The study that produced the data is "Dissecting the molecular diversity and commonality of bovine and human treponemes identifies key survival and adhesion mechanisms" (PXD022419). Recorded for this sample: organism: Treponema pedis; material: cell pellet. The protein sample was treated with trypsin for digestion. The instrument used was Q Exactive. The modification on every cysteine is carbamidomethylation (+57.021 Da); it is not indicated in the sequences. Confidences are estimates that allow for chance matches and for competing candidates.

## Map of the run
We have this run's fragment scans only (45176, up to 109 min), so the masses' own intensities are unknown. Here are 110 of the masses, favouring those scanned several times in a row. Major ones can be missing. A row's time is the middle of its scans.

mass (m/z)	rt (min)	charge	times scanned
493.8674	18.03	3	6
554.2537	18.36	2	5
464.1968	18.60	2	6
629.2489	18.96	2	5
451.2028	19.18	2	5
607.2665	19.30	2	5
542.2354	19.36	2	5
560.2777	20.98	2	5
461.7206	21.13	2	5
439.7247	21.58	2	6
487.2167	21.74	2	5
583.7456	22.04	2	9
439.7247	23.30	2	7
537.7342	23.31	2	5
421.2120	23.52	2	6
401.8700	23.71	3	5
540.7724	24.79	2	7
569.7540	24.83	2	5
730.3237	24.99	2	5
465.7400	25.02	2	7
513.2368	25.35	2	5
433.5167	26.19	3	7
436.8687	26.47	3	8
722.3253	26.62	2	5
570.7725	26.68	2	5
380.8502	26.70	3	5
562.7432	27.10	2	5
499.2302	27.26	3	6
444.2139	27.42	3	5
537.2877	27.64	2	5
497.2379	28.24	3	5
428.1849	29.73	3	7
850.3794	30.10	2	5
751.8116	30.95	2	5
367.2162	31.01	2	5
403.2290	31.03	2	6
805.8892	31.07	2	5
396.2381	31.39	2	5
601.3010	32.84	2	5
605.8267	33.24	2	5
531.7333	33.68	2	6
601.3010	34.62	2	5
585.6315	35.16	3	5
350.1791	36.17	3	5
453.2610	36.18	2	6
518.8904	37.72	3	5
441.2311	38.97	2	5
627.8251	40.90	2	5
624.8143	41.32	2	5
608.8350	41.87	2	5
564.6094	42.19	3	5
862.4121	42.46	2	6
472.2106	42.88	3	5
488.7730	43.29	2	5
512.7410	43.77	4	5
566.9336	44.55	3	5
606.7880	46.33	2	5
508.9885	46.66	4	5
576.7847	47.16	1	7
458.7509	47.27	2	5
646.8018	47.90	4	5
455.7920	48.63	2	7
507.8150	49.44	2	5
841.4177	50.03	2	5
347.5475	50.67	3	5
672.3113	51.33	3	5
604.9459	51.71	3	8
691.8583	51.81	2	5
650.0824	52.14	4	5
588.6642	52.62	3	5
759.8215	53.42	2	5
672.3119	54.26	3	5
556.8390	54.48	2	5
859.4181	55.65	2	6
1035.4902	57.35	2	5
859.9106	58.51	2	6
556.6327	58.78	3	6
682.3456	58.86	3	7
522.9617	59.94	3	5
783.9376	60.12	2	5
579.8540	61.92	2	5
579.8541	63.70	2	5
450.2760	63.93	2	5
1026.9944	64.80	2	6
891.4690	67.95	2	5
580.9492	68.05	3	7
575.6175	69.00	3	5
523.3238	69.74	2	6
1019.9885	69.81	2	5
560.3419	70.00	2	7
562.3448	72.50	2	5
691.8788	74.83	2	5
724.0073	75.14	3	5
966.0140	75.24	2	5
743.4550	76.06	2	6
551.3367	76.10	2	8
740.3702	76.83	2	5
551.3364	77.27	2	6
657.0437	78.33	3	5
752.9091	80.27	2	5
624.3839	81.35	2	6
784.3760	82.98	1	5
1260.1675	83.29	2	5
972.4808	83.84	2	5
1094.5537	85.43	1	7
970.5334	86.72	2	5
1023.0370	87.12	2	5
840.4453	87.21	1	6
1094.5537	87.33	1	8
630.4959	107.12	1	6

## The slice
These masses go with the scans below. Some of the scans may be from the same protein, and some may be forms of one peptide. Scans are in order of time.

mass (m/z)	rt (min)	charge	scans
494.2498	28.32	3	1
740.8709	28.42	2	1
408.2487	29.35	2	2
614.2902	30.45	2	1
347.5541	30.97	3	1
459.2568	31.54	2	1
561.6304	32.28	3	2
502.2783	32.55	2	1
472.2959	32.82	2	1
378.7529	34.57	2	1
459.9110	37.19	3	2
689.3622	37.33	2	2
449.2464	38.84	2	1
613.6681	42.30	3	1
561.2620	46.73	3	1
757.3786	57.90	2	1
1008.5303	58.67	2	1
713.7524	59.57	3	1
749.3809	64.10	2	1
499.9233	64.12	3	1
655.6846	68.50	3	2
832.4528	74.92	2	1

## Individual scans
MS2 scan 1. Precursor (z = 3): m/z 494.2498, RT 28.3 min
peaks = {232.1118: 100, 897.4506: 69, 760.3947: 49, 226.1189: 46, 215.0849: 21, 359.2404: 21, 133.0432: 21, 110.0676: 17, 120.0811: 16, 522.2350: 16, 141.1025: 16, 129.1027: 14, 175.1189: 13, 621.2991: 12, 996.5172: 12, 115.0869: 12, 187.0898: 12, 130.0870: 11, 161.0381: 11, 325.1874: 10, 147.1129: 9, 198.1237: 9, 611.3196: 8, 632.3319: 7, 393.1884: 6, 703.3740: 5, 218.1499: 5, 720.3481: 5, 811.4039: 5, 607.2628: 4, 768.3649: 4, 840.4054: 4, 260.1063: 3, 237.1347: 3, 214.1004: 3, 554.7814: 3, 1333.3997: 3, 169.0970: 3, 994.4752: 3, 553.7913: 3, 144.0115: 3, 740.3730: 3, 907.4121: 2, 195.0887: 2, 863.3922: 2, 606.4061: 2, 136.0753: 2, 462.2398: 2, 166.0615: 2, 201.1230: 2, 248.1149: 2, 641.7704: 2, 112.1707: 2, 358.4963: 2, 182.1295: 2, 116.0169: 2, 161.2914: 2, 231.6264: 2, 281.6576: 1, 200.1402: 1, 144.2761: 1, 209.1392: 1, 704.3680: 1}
Call: CVPQVHGASADAIR (99%)
Annotation: y1 at 175.1189; y3 at 359.2404; y6 at 632.3319; y7 at 703.3740; y8 at 760.3947; y9 at 897.4506; y10 at 996.5172; y12²⁺ at 611.3196; b2 at 260.1063; y11-H2O²⁺ at 553.7913; a1 at 133.0432; a2 at 232.1118; internal HG at 195.0887; internal PQ-CO at 198.1237; internal VH-CO at 209.1392; internal PQ at 226.1189; internal VH at 237.1347; internal VPQ at 325.1874

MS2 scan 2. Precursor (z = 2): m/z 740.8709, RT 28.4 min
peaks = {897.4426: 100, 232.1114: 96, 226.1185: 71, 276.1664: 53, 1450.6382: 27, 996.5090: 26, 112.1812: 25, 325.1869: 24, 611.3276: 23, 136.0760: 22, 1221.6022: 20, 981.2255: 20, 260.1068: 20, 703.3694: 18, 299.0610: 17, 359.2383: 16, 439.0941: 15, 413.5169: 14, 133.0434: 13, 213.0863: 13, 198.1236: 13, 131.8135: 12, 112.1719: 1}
Same neutral mass as scan 1, at another charge and at about the same time. Shared peaks include scan 1's b2, y3, y7, y9, y10 and y12²⁺.
Call: CVPQVHGASADAIR (90%)
Annotation: y3 at 359.2383; y7 at 703.3694; y9 at 897.4426; y10 at 996.5090; y12²⁺ at 611.3276; b2 at 260.1068; a1 at 133.0434; a2 at 232.1114; internal PQ-CO at 198.1236; internal PQ at 226.1185; internal VPQ at 325.1869

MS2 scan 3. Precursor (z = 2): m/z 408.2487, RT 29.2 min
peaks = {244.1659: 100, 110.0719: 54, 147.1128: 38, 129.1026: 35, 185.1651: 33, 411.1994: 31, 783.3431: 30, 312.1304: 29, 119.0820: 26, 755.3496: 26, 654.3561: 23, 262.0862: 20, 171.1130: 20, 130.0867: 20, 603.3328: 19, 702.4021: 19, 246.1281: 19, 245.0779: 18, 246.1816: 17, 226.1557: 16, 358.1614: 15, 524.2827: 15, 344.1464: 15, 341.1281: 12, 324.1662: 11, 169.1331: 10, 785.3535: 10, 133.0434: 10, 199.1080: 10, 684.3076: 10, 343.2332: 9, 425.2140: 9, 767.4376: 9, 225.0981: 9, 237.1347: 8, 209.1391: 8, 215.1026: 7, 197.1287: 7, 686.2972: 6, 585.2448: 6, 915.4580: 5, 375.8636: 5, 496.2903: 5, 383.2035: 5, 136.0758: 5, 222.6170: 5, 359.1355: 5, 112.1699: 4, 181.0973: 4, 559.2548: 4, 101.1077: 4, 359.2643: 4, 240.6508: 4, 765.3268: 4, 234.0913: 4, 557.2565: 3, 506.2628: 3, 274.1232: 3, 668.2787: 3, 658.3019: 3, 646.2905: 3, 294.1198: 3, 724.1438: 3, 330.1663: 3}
Call: IVDEIVK (98%)
Annotation: y1 at 147.1128; y2 at 246.1816; y3 at 359.2643; y5 at 603.3328; y6 at 702.4021; y1-H2O at 129.1026; y1-NH3 at 130.0867; a2 at 185.1651; imm. K at 101.1077

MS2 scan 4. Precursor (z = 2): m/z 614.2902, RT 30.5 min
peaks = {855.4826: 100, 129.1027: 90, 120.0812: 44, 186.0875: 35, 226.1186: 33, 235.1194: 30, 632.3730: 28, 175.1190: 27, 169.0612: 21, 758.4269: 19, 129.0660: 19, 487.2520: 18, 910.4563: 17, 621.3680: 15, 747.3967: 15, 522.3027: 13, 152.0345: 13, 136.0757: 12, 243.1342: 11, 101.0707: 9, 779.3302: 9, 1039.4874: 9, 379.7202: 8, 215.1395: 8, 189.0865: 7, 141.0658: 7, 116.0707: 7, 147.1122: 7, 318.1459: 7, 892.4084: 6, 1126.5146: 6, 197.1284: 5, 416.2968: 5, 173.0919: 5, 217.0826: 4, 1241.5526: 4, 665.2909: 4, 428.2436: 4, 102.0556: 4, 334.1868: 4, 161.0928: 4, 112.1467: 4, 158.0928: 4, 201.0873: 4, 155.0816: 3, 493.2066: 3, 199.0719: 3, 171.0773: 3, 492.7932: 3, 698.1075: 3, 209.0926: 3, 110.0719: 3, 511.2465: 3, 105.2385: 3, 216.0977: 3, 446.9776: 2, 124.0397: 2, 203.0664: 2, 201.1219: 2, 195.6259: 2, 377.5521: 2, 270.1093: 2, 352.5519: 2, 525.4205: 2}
Call: STFLNTACGEK (90%)
Annotation: y1 at 147.1122; y4 at 493.2066; y6 at 665.2909; y7 at 779.3302; y8 at 892.4084; y9 at 1039.4874; b2 at 189.0865; y1-H2O at 129.1027; y9-H2O²⁺ at 511.2465; b2-H2O at 171.0773; b3-H2O at 318.1459; a2 at 161.0928; imm. E at 102.0556; imm. F at 120.0812
Probable second peptide in the scan: GQLEATDSEYDSEKLR [z=3] - y1 at 175.1190; b2 at 186.0875; y3 at 416.2968; y5 at 632.3730; y6 at 747.3967; y7 at 910.4563

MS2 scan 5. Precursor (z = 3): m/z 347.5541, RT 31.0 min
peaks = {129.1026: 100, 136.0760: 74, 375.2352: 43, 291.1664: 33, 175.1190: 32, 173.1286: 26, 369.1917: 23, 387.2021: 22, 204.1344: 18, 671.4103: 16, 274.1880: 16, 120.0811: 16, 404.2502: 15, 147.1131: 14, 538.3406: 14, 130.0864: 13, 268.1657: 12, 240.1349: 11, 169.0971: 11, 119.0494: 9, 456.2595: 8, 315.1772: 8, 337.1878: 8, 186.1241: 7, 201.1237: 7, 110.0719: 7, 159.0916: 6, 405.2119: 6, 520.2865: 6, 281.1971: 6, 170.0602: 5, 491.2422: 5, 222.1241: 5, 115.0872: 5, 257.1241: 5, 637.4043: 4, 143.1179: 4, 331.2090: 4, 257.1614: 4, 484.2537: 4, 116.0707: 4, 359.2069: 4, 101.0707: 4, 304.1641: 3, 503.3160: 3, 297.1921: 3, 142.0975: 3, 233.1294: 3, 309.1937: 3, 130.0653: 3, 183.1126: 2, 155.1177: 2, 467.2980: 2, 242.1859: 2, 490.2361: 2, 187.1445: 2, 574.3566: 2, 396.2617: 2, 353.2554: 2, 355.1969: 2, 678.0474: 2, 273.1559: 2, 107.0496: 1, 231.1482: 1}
Call: AGLKPAVLSGK (99%)
Annotation: y1 at 147.1131; y2 at 204.1344; y3 at 291.1664; y4 at 404.2502; y5 at 503.3160; y6 at 574.3566; y7 at 671.4103; b5 at 467.2980; b6 at 538.3406; b7 at 637.4043; y1-H2O at 129.1026; y1-NH3 at 130.0864; y2-H2O at 186.1241; y3-H2O at 273.1559; a2 at 101.0707; internal PAV at 268.1657; internal KPA at 297.1921; internal GLKP at 396.2617

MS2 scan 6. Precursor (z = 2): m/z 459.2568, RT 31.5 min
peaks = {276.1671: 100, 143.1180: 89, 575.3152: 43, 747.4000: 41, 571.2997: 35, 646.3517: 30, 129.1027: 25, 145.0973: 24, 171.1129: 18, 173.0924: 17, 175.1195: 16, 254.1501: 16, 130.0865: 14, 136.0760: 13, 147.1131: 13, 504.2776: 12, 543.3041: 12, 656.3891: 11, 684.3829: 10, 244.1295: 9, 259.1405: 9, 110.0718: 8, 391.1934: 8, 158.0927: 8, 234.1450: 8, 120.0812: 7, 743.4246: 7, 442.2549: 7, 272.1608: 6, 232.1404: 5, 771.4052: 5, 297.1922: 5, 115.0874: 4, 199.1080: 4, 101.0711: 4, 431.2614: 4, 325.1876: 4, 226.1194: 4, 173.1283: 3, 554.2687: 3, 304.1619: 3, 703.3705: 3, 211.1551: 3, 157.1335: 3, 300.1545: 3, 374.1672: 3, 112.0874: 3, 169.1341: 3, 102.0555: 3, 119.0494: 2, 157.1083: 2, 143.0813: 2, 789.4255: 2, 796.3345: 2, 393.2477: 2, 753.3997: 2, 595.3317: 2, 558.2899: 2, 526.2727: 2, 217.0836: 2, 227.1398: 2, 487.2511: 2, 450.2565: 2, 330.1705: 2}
Call: GITAALDTR (99%)
Annotation: y1 at 175.1195; y2 at 276.1671; y3 at 391.1934; y4 at 504.2776; y5 at 575.3152; y6 at 646.3517; y7 at 747.4000; b2 at 171.1129; b3 at 272.1608; y1-H2O at 157.1083; y1-NH3 at 158.0927; y2-NH3 at 259.1405; y3-NH3 at 374.1672; y4-NH3 at 487.2511; y4-NH3²⁺ at 244.1295; y5-NH3 at 558.2899; b3-H2O at 254.1501; b4-H2O at 325.1876; a2 at 143.1180; internal AA-CO at 115.0874; internal AA at 143.0813; internal TA-CO at 145.0973; internal TA at 173.0924; internal DT at 217.0836; internal ALD at 300.1545; imm. R-NH3 at 112.0874

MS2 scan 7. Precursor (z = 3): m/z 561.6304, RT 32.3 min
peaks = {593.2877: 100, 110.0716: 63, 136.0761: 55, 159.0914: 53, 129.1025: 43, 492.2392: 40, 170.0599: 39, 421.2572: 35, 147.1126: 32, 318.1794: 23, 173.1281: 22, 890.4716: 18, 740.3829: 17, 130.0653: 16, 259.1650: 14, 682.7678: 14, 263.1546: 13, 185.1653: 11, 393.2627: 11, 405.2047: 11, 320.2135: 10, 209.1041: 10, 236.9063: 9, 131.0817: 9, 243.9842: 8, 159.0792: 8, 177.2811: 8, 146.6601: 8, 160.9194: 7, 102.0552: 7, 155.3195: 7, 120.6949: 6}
Call: VLAHPASVDSITSSGNK (99%)
Annotation: y1 at 147.1126; y2²⁺ at 131.0817; y3 at 318.1794; y4 at 405.2047; y5 at 492.2392; y6 at 593.2877; b4 at 421.2572; b9 at 890.4716; y1-H2O at 129.1025; a2 at 185.1653; a4 at 393.2627; internal AH at 209.1041; imm. H at 110.0716

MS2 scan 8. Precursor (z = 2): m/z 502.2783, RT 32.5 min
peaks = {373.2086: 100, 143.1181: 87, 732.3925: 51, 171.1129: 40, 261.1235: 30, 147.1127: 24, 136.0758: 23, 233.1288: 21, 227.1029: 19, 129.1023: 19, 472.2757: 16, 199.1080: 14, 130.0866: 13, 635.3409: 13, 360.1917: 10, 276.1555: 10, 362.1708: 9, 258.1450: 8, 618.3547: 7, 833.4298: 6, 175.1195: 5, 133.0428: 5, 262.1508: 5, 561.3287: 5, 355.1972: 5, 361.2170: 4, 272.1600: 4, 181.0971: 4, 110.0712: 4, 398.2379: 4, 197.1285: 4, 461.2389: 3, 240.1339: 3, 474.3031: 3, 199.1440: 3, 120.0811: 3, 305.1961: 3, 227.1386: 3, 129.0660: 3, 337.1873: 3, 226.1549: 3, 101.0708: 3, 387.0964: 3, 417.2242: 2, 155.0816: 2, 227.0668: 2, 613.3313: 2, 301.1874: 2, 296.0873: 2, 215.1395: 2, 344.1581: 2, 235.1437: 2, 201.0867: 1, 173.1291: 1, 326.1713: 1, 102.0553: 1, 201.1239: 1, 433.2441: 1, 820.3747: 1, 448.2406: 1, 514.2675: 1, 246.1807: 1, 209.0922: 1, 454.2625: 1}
Call: GITPYVPEK (99%)
Annotation: y1 at 147.1127; y2 at 276.1555; y3 at 373.2086; y4 at 472.2757; y5 at 635.3409; y6 at 732.3925; y7²⁺ at 417.2242; b2 at 171.1129; b3 at 272.1600; y1-H2O at 129.1023; y1-NH3 at 130.0866; y2-H2O at 258.1450; y3-H2O at 355.1972; y4-H2O at 454.2625; b5-H2O at 514.2675; b6-H2O at 613.3313; a2 at 143.1181; internal TP-H2O at 181.0971; internal VP at 197.1285; internal TP at 199.1080; internal PE-H2O at 209.0922; internal IT at 215.1395; internal PE at 227.1029; internal PY-CO at 233.1288; internal PY at 261.1235; internal VPE at 326.1713; internal TPY-H2O at 344.1581; internal PYV at 360.1917; internal TPY at 362.1708; internal TPYV at 461.2389; imm. E at 102.0553; imm. Y at 136.0758

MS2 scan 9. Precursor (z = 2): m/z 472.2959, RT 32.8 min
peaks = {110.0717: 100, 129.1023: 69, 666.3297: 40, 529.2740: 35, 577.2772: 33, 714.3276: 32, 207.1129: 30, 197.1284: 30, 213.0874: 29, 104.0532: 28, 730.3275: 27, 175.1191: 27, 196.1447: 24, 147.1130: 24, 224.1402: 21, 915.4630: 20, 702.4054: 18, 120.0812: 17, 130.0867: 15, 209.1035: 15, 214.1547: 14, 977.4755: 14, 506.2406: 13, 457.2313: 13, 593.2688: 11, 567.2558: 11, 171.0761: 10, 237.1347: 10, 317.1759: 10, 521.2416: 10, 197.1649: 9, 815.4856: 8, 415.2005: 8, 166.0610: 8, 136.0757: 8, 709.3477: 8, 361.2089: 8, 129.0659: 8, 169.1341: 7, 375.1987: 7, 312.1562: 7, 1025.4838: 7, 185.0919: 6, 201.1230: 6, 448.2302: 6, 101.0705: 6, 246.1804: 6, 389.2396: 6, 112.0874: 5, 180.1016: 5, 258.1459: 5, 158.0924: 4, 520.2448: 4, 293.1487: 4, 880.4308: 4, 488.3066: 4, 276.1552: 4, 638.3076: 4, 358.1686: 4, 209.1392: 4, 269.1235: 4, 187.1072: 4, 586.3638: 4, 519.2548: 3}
Against scan 3, the neutral mass is about 128.09 Da heavier. Recurring here: that scan's y1, y2 and y6.
Call: KIVDEIVK (90%)
Annotation: y1 at 147.1130; y2 at 246.1804; y4 at 488.3066; y6 at 702.4054; y7 at 815.4856; y1-H2O at 129.1023; y1-NH3 at 130.0867
Probable second peptide in the scan: QLM[Oxidation]PDVHAMAER [z=3] - y1 at 175.1191; y3 at 375.1987; y4 at 506.2406; y5 at 577.2772; y9 at 1025.4838

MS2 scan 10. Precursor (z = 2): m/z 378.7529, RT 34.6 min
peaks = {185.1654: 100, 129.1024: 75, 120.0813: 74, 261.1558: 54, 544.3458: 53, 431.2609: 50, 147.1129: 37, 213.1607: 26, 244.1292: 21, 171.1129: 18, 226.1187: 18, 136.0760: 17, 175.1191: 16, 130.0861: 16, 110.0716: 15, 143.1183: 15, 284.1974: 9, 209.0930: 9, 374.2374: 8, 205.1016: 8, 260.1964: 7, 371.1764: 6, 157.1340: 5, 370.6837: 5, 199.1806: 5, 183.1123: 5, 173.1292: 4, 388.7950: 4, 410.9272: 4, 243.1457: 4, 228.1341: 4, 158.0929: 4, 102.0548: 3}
Call: LVIGLNK (75%) / IVIGLNK (20%)
Annotation (first sequence): y1 at 147.1129; y2 at 261.1558; y3 at 374.2374; y4 at 431.2609; y5 at 544.3458; b2 at 213.1607; y1-H2O at 129.1024; y1-NH3 at 130.0861; y2-H2O at 243.1457; y2-NH3 at 244.1292; a2 at 185.1654; internal IG-CO at 143.1183; internal IG at 171.1129; internal LN at 228.1341; internal IGL at 284.1974

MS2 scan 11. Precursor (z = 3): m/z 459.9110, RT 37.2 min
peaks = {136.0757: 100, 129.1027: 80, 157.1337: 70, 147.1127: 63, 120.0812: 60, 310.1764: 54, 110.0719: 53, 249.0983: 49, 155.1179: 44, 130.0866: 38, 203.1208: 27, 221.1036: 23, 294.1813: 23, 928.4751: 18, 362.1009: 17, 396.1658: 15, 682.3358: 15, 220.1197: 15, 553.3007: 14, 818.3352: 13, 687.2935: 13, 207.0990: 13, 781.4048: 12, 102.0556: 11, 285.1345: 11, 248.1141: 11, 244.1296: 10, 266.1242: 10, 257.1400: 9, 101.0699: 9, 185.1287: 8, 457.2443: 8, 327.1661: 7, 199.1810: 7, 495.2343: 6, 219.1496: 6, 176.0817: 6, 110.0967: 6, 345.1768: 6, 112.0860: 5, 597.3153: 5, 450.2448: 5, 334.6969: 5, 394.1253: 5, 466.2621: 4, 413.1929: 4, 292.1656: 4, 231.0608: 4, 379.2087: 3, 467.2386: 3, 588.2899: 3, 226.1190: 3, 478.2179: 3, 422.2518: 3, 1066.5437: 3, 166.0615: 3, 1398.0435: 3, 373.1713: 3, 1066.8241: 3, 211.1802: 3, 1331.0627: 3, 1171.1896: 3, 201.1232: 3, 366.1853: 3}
Call: ALQHFVESGVYK (99%)
Annotation: y1 at 147.1127; y2 at 310.1764; y4 at 466.2621; y5 at 553.3007; y6 at 682.3358; y7 at 781.4048; y8 at 928.4751; b2 at 185.1287; b4 at 450.2448; b5 at 597.3153; y1-H2O at 129.1027; y1-NH3 at 130.0866; y2-H2O at 292.1656; y10-H2O²⁺ at 588.2899; a2 at 157.1337; a4 at 422.2518; internal SGV-H2O at 226.1190; internal SGV at 244.1296; internal HF-CO at 257.1400; internal QH at 266.1242; internal HF at 285.1345; internal VESG at 373.1713; internal LQH at 379.2087; internal QHF at 413.1929; imm. Q at 101.0699; imm. E at 102.0556; imm. H at 110.0719; imm. F at 120.0812; imm. Y at 136.0757

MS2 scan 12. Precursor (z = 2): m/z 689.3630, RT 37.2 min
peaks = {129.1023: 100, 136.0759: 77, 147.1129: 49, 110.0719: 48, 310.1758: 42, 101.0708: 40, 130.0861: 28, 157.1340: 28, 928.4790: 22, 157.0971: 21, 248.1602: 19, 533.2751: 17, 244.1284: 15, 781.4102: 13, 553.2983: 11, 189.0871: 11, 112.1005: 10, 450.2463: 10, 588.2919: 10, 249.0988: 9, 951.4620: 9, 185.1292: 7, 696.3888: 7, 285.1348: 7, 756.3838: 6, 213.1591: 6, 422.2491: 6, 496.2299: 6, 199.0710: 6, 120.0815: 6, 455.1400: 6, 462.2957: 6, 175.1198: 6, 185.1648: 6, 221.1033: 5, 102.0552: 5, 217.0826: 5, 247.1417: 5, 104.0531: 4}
Same neutral mass as scan 11, at another charge and at about the same time. Shared peaks include that scan's b2, b4, y1, y2, y5, y7 and y8.
Call: ALQHFVESGVYK (99%)
Annotation: y1 at 147.1129; y2 at 310.1758; y5 at 553.2983; y7 at 781.4102; y8 at 928.4790; y9²⁺ at 533.2751; b2 at 185.1292; b4 at 450.2463; b6 at 696.3888; y1-H2O at 129.1023; y1-NH3 at 130.0861; y10-H2O²⁺ at 588.2919; b9-H2O at 951.4620; a2 at 157.1340; a4 at 422.2491; internal GV at 157.0971; internal ES-CO at 189.0871; internal ES-H2O at 199.0710; internal ES at 217.0826; internal SGV at 244.1284; internal HF at 285.1348; imm. Q at 101.0708; imm. E at 102.0552; imm. H at 110.0719; imm. F at 120.0815; imm. Y at 136.0759

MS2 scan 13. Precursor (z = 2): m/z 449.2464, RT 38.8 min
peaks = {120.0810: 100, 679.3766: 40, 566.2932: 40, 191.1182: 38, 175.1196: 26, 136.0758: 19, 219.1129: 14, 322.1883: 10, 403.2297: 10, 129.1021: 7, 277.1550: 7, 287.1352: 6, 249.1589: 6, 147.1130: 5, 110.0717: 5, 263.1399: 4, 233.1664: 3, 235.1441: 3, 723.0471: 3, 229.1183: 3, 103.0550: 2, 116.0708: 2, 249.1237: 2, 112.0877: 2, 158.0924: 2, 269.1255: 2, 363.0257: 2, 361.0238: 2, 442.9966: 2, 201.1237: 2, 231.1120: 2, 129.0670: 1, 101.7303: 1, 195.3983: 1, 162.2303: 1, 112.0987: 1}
Call: AFLYVER (90%)
Annotation: y1 at 175.1196; y3 at 403.2297; y4 at 566.2932; y5 at 679.3766; b2 at 219.1129; y1-NH3 at 158.0924; y2-NH3 at 287.1352; a2 at 191.1182; internal VE-CO at 201.1237; internal VE at 229.1183; internal YV-CO at 235.1441; internal LY-CO at 249.1589; internal YV at 263.1399; internal LY at 277.1550; imm. R-NH3 at 112.0877; imm. F at 120.0810; imm. Y at 136.0758

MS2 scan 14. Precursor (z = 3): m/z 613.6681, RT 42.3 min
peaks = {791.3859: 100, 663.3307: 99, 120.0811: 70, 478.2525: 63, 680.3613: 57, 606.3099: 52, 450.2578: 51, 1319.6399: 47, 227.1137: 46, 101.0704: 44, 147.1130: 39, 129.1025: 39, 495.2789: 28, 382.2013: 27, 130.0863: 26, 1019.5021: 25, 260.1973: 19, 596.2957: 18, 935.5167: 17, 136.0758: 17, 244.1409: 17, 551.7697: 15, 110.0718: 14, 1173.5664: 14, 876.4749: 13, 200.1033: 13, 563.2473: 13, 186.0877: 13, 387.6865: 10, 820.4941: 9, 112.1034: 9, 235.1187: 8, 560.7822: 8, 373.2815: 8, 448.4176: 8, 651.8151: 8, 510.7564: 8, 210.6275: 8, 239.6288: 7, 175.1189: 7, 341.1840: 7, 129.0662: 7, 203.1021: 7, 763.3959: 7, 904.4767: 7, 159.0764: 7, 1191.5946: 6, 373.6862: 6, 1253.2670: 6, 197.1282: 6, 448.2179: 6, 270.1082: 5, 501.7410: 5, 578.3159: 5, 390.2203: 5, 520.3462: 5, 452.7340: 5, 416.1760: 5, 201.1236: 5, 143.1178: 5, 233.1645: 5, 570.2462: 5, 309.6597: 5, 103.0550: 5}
Call: SRPHQGQIDTAQFILK (99%)
Annotation: y1 at 147.1130; y2 at 260.1973; y3 at 373.2815; y4 at 520.3462; y7 at 820.4941; y8 at 935.5167; y15²⁺ at 876.4749; b2 at 244.1409; b4 at 478.2525; b4²⁺ at 239.6288; b5 at 606.3099; b6 at 663.3307; b7 at 791.3859; b8 at 904.4767; b8²⁺ at 452.7340; b9 at 1019.5021; b10²⁺ at 560.7822; b11 at 1191.5946; b11²⁺ at 596.2957; b12 at 1319.6399; y1-H2O at 129.1025; y1-NH3 at 130.0863; b2-NH3 at 227.1137; b7-NH3²⁺ at 387.6865; b9-NH3²⁺ at 501.7410; b10-H2O²⁺ at 551.7697; b11-H2O at 1173.5664; b12-NH3²⁺ at 651.8151; a4 at 450.2578; a5 at 578.3159; a7 at 763.3959; internal QG at 186.0877; internal AQ at 200.1033; internal PH at 235.1187; internal DTAQ at 416.1760; internal TAQF at 448.2179; imm. Q at 101.0704; imm. H at 110.0718; imm. F at 120.0811

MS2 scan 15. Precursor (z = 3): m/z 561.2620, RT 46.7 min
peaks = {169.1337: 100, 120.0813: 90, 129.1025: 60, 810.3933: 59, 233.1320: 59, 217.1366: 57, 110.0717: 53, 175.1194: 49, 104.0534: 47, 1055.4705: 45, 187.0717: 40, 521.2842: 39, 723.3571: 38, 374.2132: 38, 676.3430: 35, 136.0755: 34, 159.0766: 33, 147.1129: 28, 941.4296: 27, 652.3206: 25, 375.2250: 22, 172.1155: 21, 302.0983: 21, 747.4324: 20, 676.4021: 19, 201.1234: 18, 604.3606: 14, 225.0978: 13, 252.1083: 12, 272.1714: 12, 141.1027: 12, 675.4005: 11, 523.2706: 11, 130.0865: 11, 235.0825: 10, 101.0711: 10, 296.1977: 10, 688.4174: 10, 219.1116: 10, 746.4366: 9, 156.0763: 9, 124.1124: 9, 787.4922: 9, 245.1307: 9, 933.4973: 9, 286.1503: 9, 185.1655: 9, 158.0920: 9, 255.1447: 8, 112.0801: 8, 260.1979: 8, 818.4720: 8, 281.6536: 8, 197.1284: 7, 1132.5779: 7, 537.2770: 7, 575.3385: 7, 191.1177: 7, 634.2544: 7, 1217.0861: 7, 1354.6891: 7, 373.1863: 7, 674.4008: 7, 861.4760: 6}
Call: M[Oxidation]VINHNM[Oxidation]SAMFAQR (80%) / M[Oxidation]VINH[Oxidation]NMSAMFAQR (10%)
Annotation (first sequence): y1 at 175.1194; y3 at 374.2132; y4 at 521.2842; y5 at 652.3206; y6 at 723.3571; y7 at 810.3933; y1-NH3 at 158.0920; y2-NH3 at 286.1503; b3-CH4SO at 296.1977; imm. Q at 101.0711; imm. M at 104.0534; imm. H at 110.0717; imm. F at 120.0813

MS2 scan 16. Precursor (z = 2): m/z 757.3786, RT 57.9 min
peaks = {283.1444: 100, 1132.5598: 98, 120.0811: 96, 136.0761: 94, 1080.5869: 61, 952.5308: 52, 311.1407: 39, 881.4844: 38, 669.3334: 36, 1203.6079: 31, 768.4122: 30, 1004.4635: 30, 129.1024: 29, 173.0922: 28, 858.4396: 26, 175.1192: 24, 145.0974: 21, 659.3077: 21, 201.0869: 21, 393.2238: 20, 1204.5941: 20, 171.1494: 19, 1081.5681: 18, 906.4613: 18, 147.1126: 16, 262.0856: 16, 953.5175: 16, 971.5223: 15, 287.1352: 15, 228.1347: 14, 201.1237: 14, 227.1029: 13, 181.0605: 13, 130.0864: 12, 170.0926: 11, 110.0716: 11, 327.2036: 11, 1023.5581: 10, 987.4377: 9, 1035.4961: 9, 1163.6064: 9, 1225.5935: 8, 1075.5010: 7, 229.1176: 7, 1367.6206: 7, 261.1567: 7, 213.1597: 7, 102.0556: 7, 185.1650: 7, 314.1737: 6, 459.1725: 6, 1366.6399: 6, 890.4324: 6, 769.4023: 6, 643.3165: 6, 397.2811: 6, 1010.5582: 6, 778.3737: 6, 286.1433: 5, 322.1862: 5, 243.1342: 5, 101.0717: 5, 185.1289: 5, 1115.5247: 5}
Call: TANM[Oxidation]GAALVFEAFR (99%)
Annotation: y1 at 175.1192; y2 at 322.1862; y3 at 393.2238; y5 at 669.3334; y6 at 768.4122; y7 at 881.4844; y8 at 952.5308; y9 at 1023.5581; y10 at 1080.5869; b2 at 173.0922; b3 at 287.1352; a2 at 145.0974; imm. E at 102.0556; imm. F at 120.0811

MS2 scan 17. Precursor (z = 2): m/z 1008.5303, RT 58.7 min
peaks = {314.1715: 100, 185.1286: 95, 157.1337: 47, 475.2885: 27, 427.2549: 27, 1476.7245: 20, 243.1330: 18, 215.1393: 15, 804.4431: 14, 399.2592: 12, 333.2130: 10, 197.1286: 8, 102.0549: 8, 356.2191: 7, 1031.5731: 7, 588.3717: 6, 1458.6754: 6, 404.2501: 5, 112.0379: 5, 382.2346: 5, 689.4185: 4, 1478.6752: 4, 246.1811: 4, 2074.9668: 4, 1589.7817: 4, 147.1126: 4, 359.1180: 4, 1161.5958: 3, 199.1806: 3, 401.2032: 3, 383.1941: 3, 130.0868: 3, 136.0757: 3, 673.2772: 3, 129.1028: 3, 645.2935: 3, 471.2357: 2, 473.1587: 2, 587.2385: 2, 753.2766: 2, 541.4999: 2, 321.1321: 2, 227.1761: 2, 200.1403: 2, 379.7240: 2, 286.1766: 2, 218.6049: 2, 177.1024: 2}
Call: ALEIISNDENIDTIAASVK (99%)
Annotation: y1 at 147.1126; y2 at 246.1811; y3 at 333.2130; y4 at 404.2501; y5 at 475.2885; y6 at 588.3717; y7 at 689.4185; y8 at 804.4431; y10 at 1031.5731; y14 at 1476.7245; b2 at 185.1286; b3 at 314.1715; b4 at 427.2549; y1-H2O at 129.1028; y1-NH3 at 130.0868; a2 at 157.1337; a3 at 286.1766; a4 at 399.2592; internal TI-H2O at 197.1286; internal II-CO at 199.1806; internal TI at 215.1393; internal II at 227.1761; internal LE at 243.1330; internal LEI at 356.2191; internal NDE at 359.1180; internal DTIA at 401.2032; internal NDEN at 473.1587; imm. E at 102.0549

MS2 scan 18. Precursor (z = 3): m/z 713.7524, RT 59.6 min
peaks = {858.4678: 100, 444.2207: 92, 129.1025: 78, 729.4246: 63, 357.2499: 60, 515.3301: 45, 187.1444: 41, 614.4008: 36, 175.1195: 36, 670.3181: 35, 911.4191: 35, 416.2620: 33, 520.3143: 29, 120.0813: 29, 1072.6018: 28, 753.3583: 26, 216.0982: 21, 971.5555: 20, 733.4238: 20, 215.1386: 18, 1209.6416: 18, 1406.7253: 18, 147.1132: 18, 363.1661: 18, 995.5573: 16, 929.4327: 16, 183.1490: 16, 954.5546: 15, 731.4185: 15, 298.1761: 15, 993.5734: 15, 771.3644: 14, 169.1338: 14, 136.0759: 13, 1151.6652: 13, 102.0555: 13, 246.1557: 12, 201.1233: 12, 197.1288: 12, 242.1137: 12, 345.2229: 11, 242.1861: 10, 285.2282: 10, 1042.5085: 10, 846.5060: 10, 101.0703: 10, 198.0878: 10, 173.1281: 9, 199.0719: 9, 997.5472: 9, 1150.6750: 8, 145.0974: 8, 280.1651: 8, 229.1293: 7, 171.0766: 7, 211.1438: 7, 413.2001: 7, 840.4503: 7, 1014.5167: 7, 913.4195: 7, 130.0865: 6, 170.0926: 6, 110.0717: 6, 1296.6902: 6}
Call: IKPVTITGSGLTIEDVVAVAR (98%)
Annotation: y1 at 175.1195; y2 at 246.1557; y3 at 345.2229; y4 at 416.2620; y5 at 515.3301; y6 at 614.4008; y7 at 729.4246; y8 at 858.4678; y9 at 971.5555; y10 at 1072.6018; b2 at 242.1861; b10 at 954.5546; y2-NH3 at 229.1293; y8-H2O at 840.4503; b4-NH3²⁺ at 211.1438; b12-H2O at 1150.6750; b12-NH3 at 1151.6652; internal PVT-H2O at 280.1651; internal PVT at 298.1761; imm. E at 102.0555
Probable second peptide in the scan: RTADPETASLVTNFIYPLK [z=3] - y1 at 147.1132; y3 at 357.2499; b4 at 444.2207; y4 at 520.3143; b6 at 670.3181; b7 at 771.3644; b9 at 929.4327; y8 at 995.5573

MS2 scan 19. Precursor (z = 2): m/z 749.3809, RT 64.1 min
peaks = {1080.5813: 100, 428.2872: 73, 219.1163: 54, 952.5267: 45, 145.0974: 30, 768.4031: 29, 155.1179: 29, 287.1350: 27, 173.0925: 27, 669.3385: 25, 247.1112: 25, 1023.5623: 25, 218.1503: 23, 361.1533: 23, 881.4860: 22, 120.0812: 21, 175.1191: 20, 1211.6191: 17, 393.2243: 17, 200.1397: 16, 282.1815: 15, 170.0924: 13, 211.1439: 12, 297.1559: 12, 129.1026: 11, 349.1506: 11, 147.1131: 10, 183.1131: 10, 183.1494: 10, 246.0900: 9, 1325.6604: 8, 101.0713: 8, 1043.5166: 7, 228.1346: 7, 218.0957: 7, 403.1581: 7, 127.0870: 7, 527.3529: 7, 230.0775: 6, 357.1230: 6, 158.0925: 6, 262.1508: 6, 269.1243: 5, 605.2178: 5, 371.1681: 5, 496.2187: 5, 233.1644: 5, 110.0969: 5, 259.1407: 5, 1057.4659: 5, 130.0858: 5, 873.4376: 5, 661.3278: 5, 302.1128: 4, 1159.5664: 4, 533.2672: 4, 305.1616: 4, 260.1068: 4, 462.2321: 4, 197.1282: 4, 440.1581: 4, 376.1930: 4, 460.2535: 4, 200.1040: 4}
Relative to scan 16, the neutral mass is about 16.00 Da lighter. The peaks in common include scan 16's y1, y3, y5, y6, y7, y8, y9 and y10.
Call: TANMGAALVFEAFR (99%)
Annotation: y1 at 175.1191; y3 at 393.2243; y5 at 669.3385; y6 at 768.4031; y7 at 881.4860; y8 at 952.5267; y9 at 1023.5623; y10 at 1080.5813; y11 at 1211.6191; y12 at 1325.6604; b2 at 173.0925; b3 at 287.1350; y1-NH3 at 158.0925; y2-NH3 at 305.1616; y3-NH3 at 376.1930; b3-H2O at 269.1243; a2 at 145.0974; a3 at 259.1407; internal GAA at 200.1040; internal NM-CO at 218.0957; internal NM at 246.0900; internal MGA at 260.1068; imm. F at 120.0812
Probable second peptide in the scan: M[Oxidation]ELTVVGINIAAENLQAAESR [z=3] - y2 at 262.1508; y4 at 462.2321; y5 at 533.2672; y6 at 661.3278; y11 at 1159.5664

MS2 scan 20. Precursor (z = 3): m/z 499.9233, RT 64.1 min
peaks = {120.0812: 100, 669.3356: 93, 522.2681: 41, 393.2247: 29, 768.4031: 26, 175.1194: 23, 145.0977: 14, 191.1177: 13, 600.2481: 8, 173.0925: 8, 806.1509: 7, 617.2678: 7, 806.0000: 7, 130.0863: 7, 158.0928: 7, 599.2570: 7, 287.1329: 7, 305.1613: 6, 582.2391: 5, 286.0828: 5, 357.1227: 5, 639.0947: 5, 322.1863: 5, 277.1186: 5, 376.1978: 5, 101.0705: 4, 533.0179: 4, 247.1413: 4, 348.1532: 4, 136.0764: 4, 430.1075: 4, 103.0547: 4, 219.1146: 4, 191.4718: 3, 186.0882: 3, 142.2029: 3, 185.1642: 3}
The same neutral mass as scan 19, at another charge and at about the same time. The peaks in common include that scan's b2, b3, y1, y3, y5 and y6.
Call: TANMGAALVFEAFR (99%)
Annotation: y1 at 175.1194; y2 at 322.1863; y3 at 393.2247; y4 at 522.2681; y5 at 669.3356; y6 at 768.4031; b2 at 173.0925; b3 at 287.1329; b7 at 617.2678; y1-NH3 at 158.0928; y2-NH3 at 305.1613; y3-NH3 at 376.1978; b7-H2O at 599.2570; b7-NH3 at 600.2481; a2 at 145.0977; internal AN at 186.0882; internal AF-CO at 191.1177; internal AF at 219.1146; internal FE at 277.1186; internal FEA at 348.1532; imm. F at 120.0812

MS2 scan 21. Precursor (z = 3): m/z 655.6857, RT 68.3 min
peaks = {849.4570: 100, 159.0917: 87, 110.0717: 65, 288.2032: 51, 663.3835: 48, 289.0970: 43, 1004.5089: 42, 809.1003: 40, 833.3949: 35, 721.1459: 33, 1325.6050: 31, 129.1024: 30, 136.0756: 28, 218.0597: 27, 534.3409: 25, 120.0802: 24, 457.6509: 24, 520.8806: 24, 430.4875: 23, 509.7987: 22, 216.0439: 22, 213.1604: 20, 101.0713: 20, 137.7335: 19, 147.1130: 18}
Call: HVLAIEWLVAAQACDLR (85%)
Annotation: y2 at 288.2032; y7 at 833.3949; b5 at 534.3409; b6 at 663.3835; b7 at 849.4570; internal VL at 213.1604; imm. Q at 101.0713; imm. H at 110.0717; imm. W at 159.0917

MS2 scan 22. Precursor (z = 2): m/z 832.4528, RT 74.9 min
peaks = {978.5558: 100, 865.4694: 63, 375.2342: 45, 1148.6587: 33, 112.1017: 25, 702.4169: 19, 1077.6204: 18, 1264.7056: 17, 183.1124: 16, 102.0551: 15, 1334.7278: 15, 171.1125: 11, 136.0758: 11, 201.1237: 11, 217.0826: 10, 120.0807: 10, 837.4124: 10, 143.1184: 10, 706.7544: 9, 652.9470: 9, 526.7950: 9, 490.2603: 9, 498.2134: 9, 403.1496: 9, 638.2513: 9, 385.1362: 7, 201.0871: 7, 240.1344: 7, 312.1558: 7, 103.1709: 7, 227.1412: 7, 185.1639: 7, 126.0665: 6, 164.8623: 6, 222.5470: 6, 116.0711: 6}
Call: LSEADAVLYLVDLSR (99%)
Annotation: y3 at 375.2342; y4 at 490.2603; y6 at 702.4169; y7 at 865.4694; y8 at 978.5558; y9 at 1077.6204; y10 at 1148.6587; y12 at 1334.7278; b2 at 201.1237; b2-H2O at 183.1124; b3-H2O at 312.1558; b5-H2O at 498.2134; internal AV-CO at 143.1184; internal AV at 171.1125; internal EA at 201.0871; internal SE at 217.0826; imm. E at 102.0551; imm. Y at 136.0758

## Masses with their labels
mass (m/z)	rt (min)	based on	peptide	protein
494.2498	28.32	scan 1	CVPQVHGASADAIR	hutH
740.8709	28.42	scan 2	CVPQVHGASADAIR	hutH
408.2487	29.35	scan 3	IVDEIVK	hutH
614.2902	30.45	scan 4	STFLNTACGEK	era
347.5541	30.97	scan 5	AGLKPAVLSGK	hutH
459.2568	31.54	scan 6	GITAALDTR	hutH
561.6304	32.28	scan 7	VLAHPASVDSITSSGNK	hutH
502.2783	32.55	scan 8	GITPYVPEK	hutH
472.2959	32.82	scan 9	KIVDEIVK	hutH
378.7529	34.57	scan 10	LVIGLNK (I or L uncertain)	era
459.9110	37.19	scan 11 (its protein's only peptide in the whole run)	ALQHFVESGVYK	TPM domain-containing protein (A0AA87TEE7) (rests on one peptide)
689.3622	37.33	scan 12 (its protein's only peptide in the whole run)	ALQHFVESGVYK	TPM domain-containing protein (A0AA87TEE7) (rests on one peptide)
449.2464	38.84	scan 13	AFLYVER	era
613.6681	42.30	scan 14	SRPHQGQIDTAQFILK	hutH
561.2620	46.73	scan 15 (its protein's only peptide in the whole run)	M[Oxidation]VINHNM[Oxidation]SAMFAQR (site uncertain)	Flagellin (A0AA87NTH9) (rests on one peptide)
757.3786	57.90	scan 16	TANM[Oxidation]GAALVFEAFR	hutH
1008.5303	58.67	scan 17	ALEIISNDENIDTIAASVK	hutH
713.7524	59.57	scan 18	IKPVTITGSGLTIEDVVAVAR	hutH
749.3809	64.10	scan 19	TANMGAALVFEAFR	hutH
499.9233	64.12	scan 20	TANMGAALVFEAFR	hutH
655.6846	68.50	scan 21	HVLAIEWLVAAQACDLR	hutH
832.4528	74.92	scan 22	LSEADAVLYLVDLSR	era

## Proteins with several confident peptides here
- Scans 1, 2, 3, 5, 6, 7, 8, 9, 14, 16, 17, 18, 19, 20 and 21: 12 peptides of Histidine ammonia-lyase (hutH, S6A4L1, Treponema pedis). These scans cover residues 3-23, 43-50, 132-140, 181-191, 220-242, 246-261, 284-297, 398-414, 437-453 and 489-507 of its 507 residues.
- Scans 4, 10, 13 and 22: 4 peptides of GTPase Era (era, S6A4D9, Treponema pedis). These scans cover residues 17-27, 80-94, 114-120 and 230-236 of its 294 residues.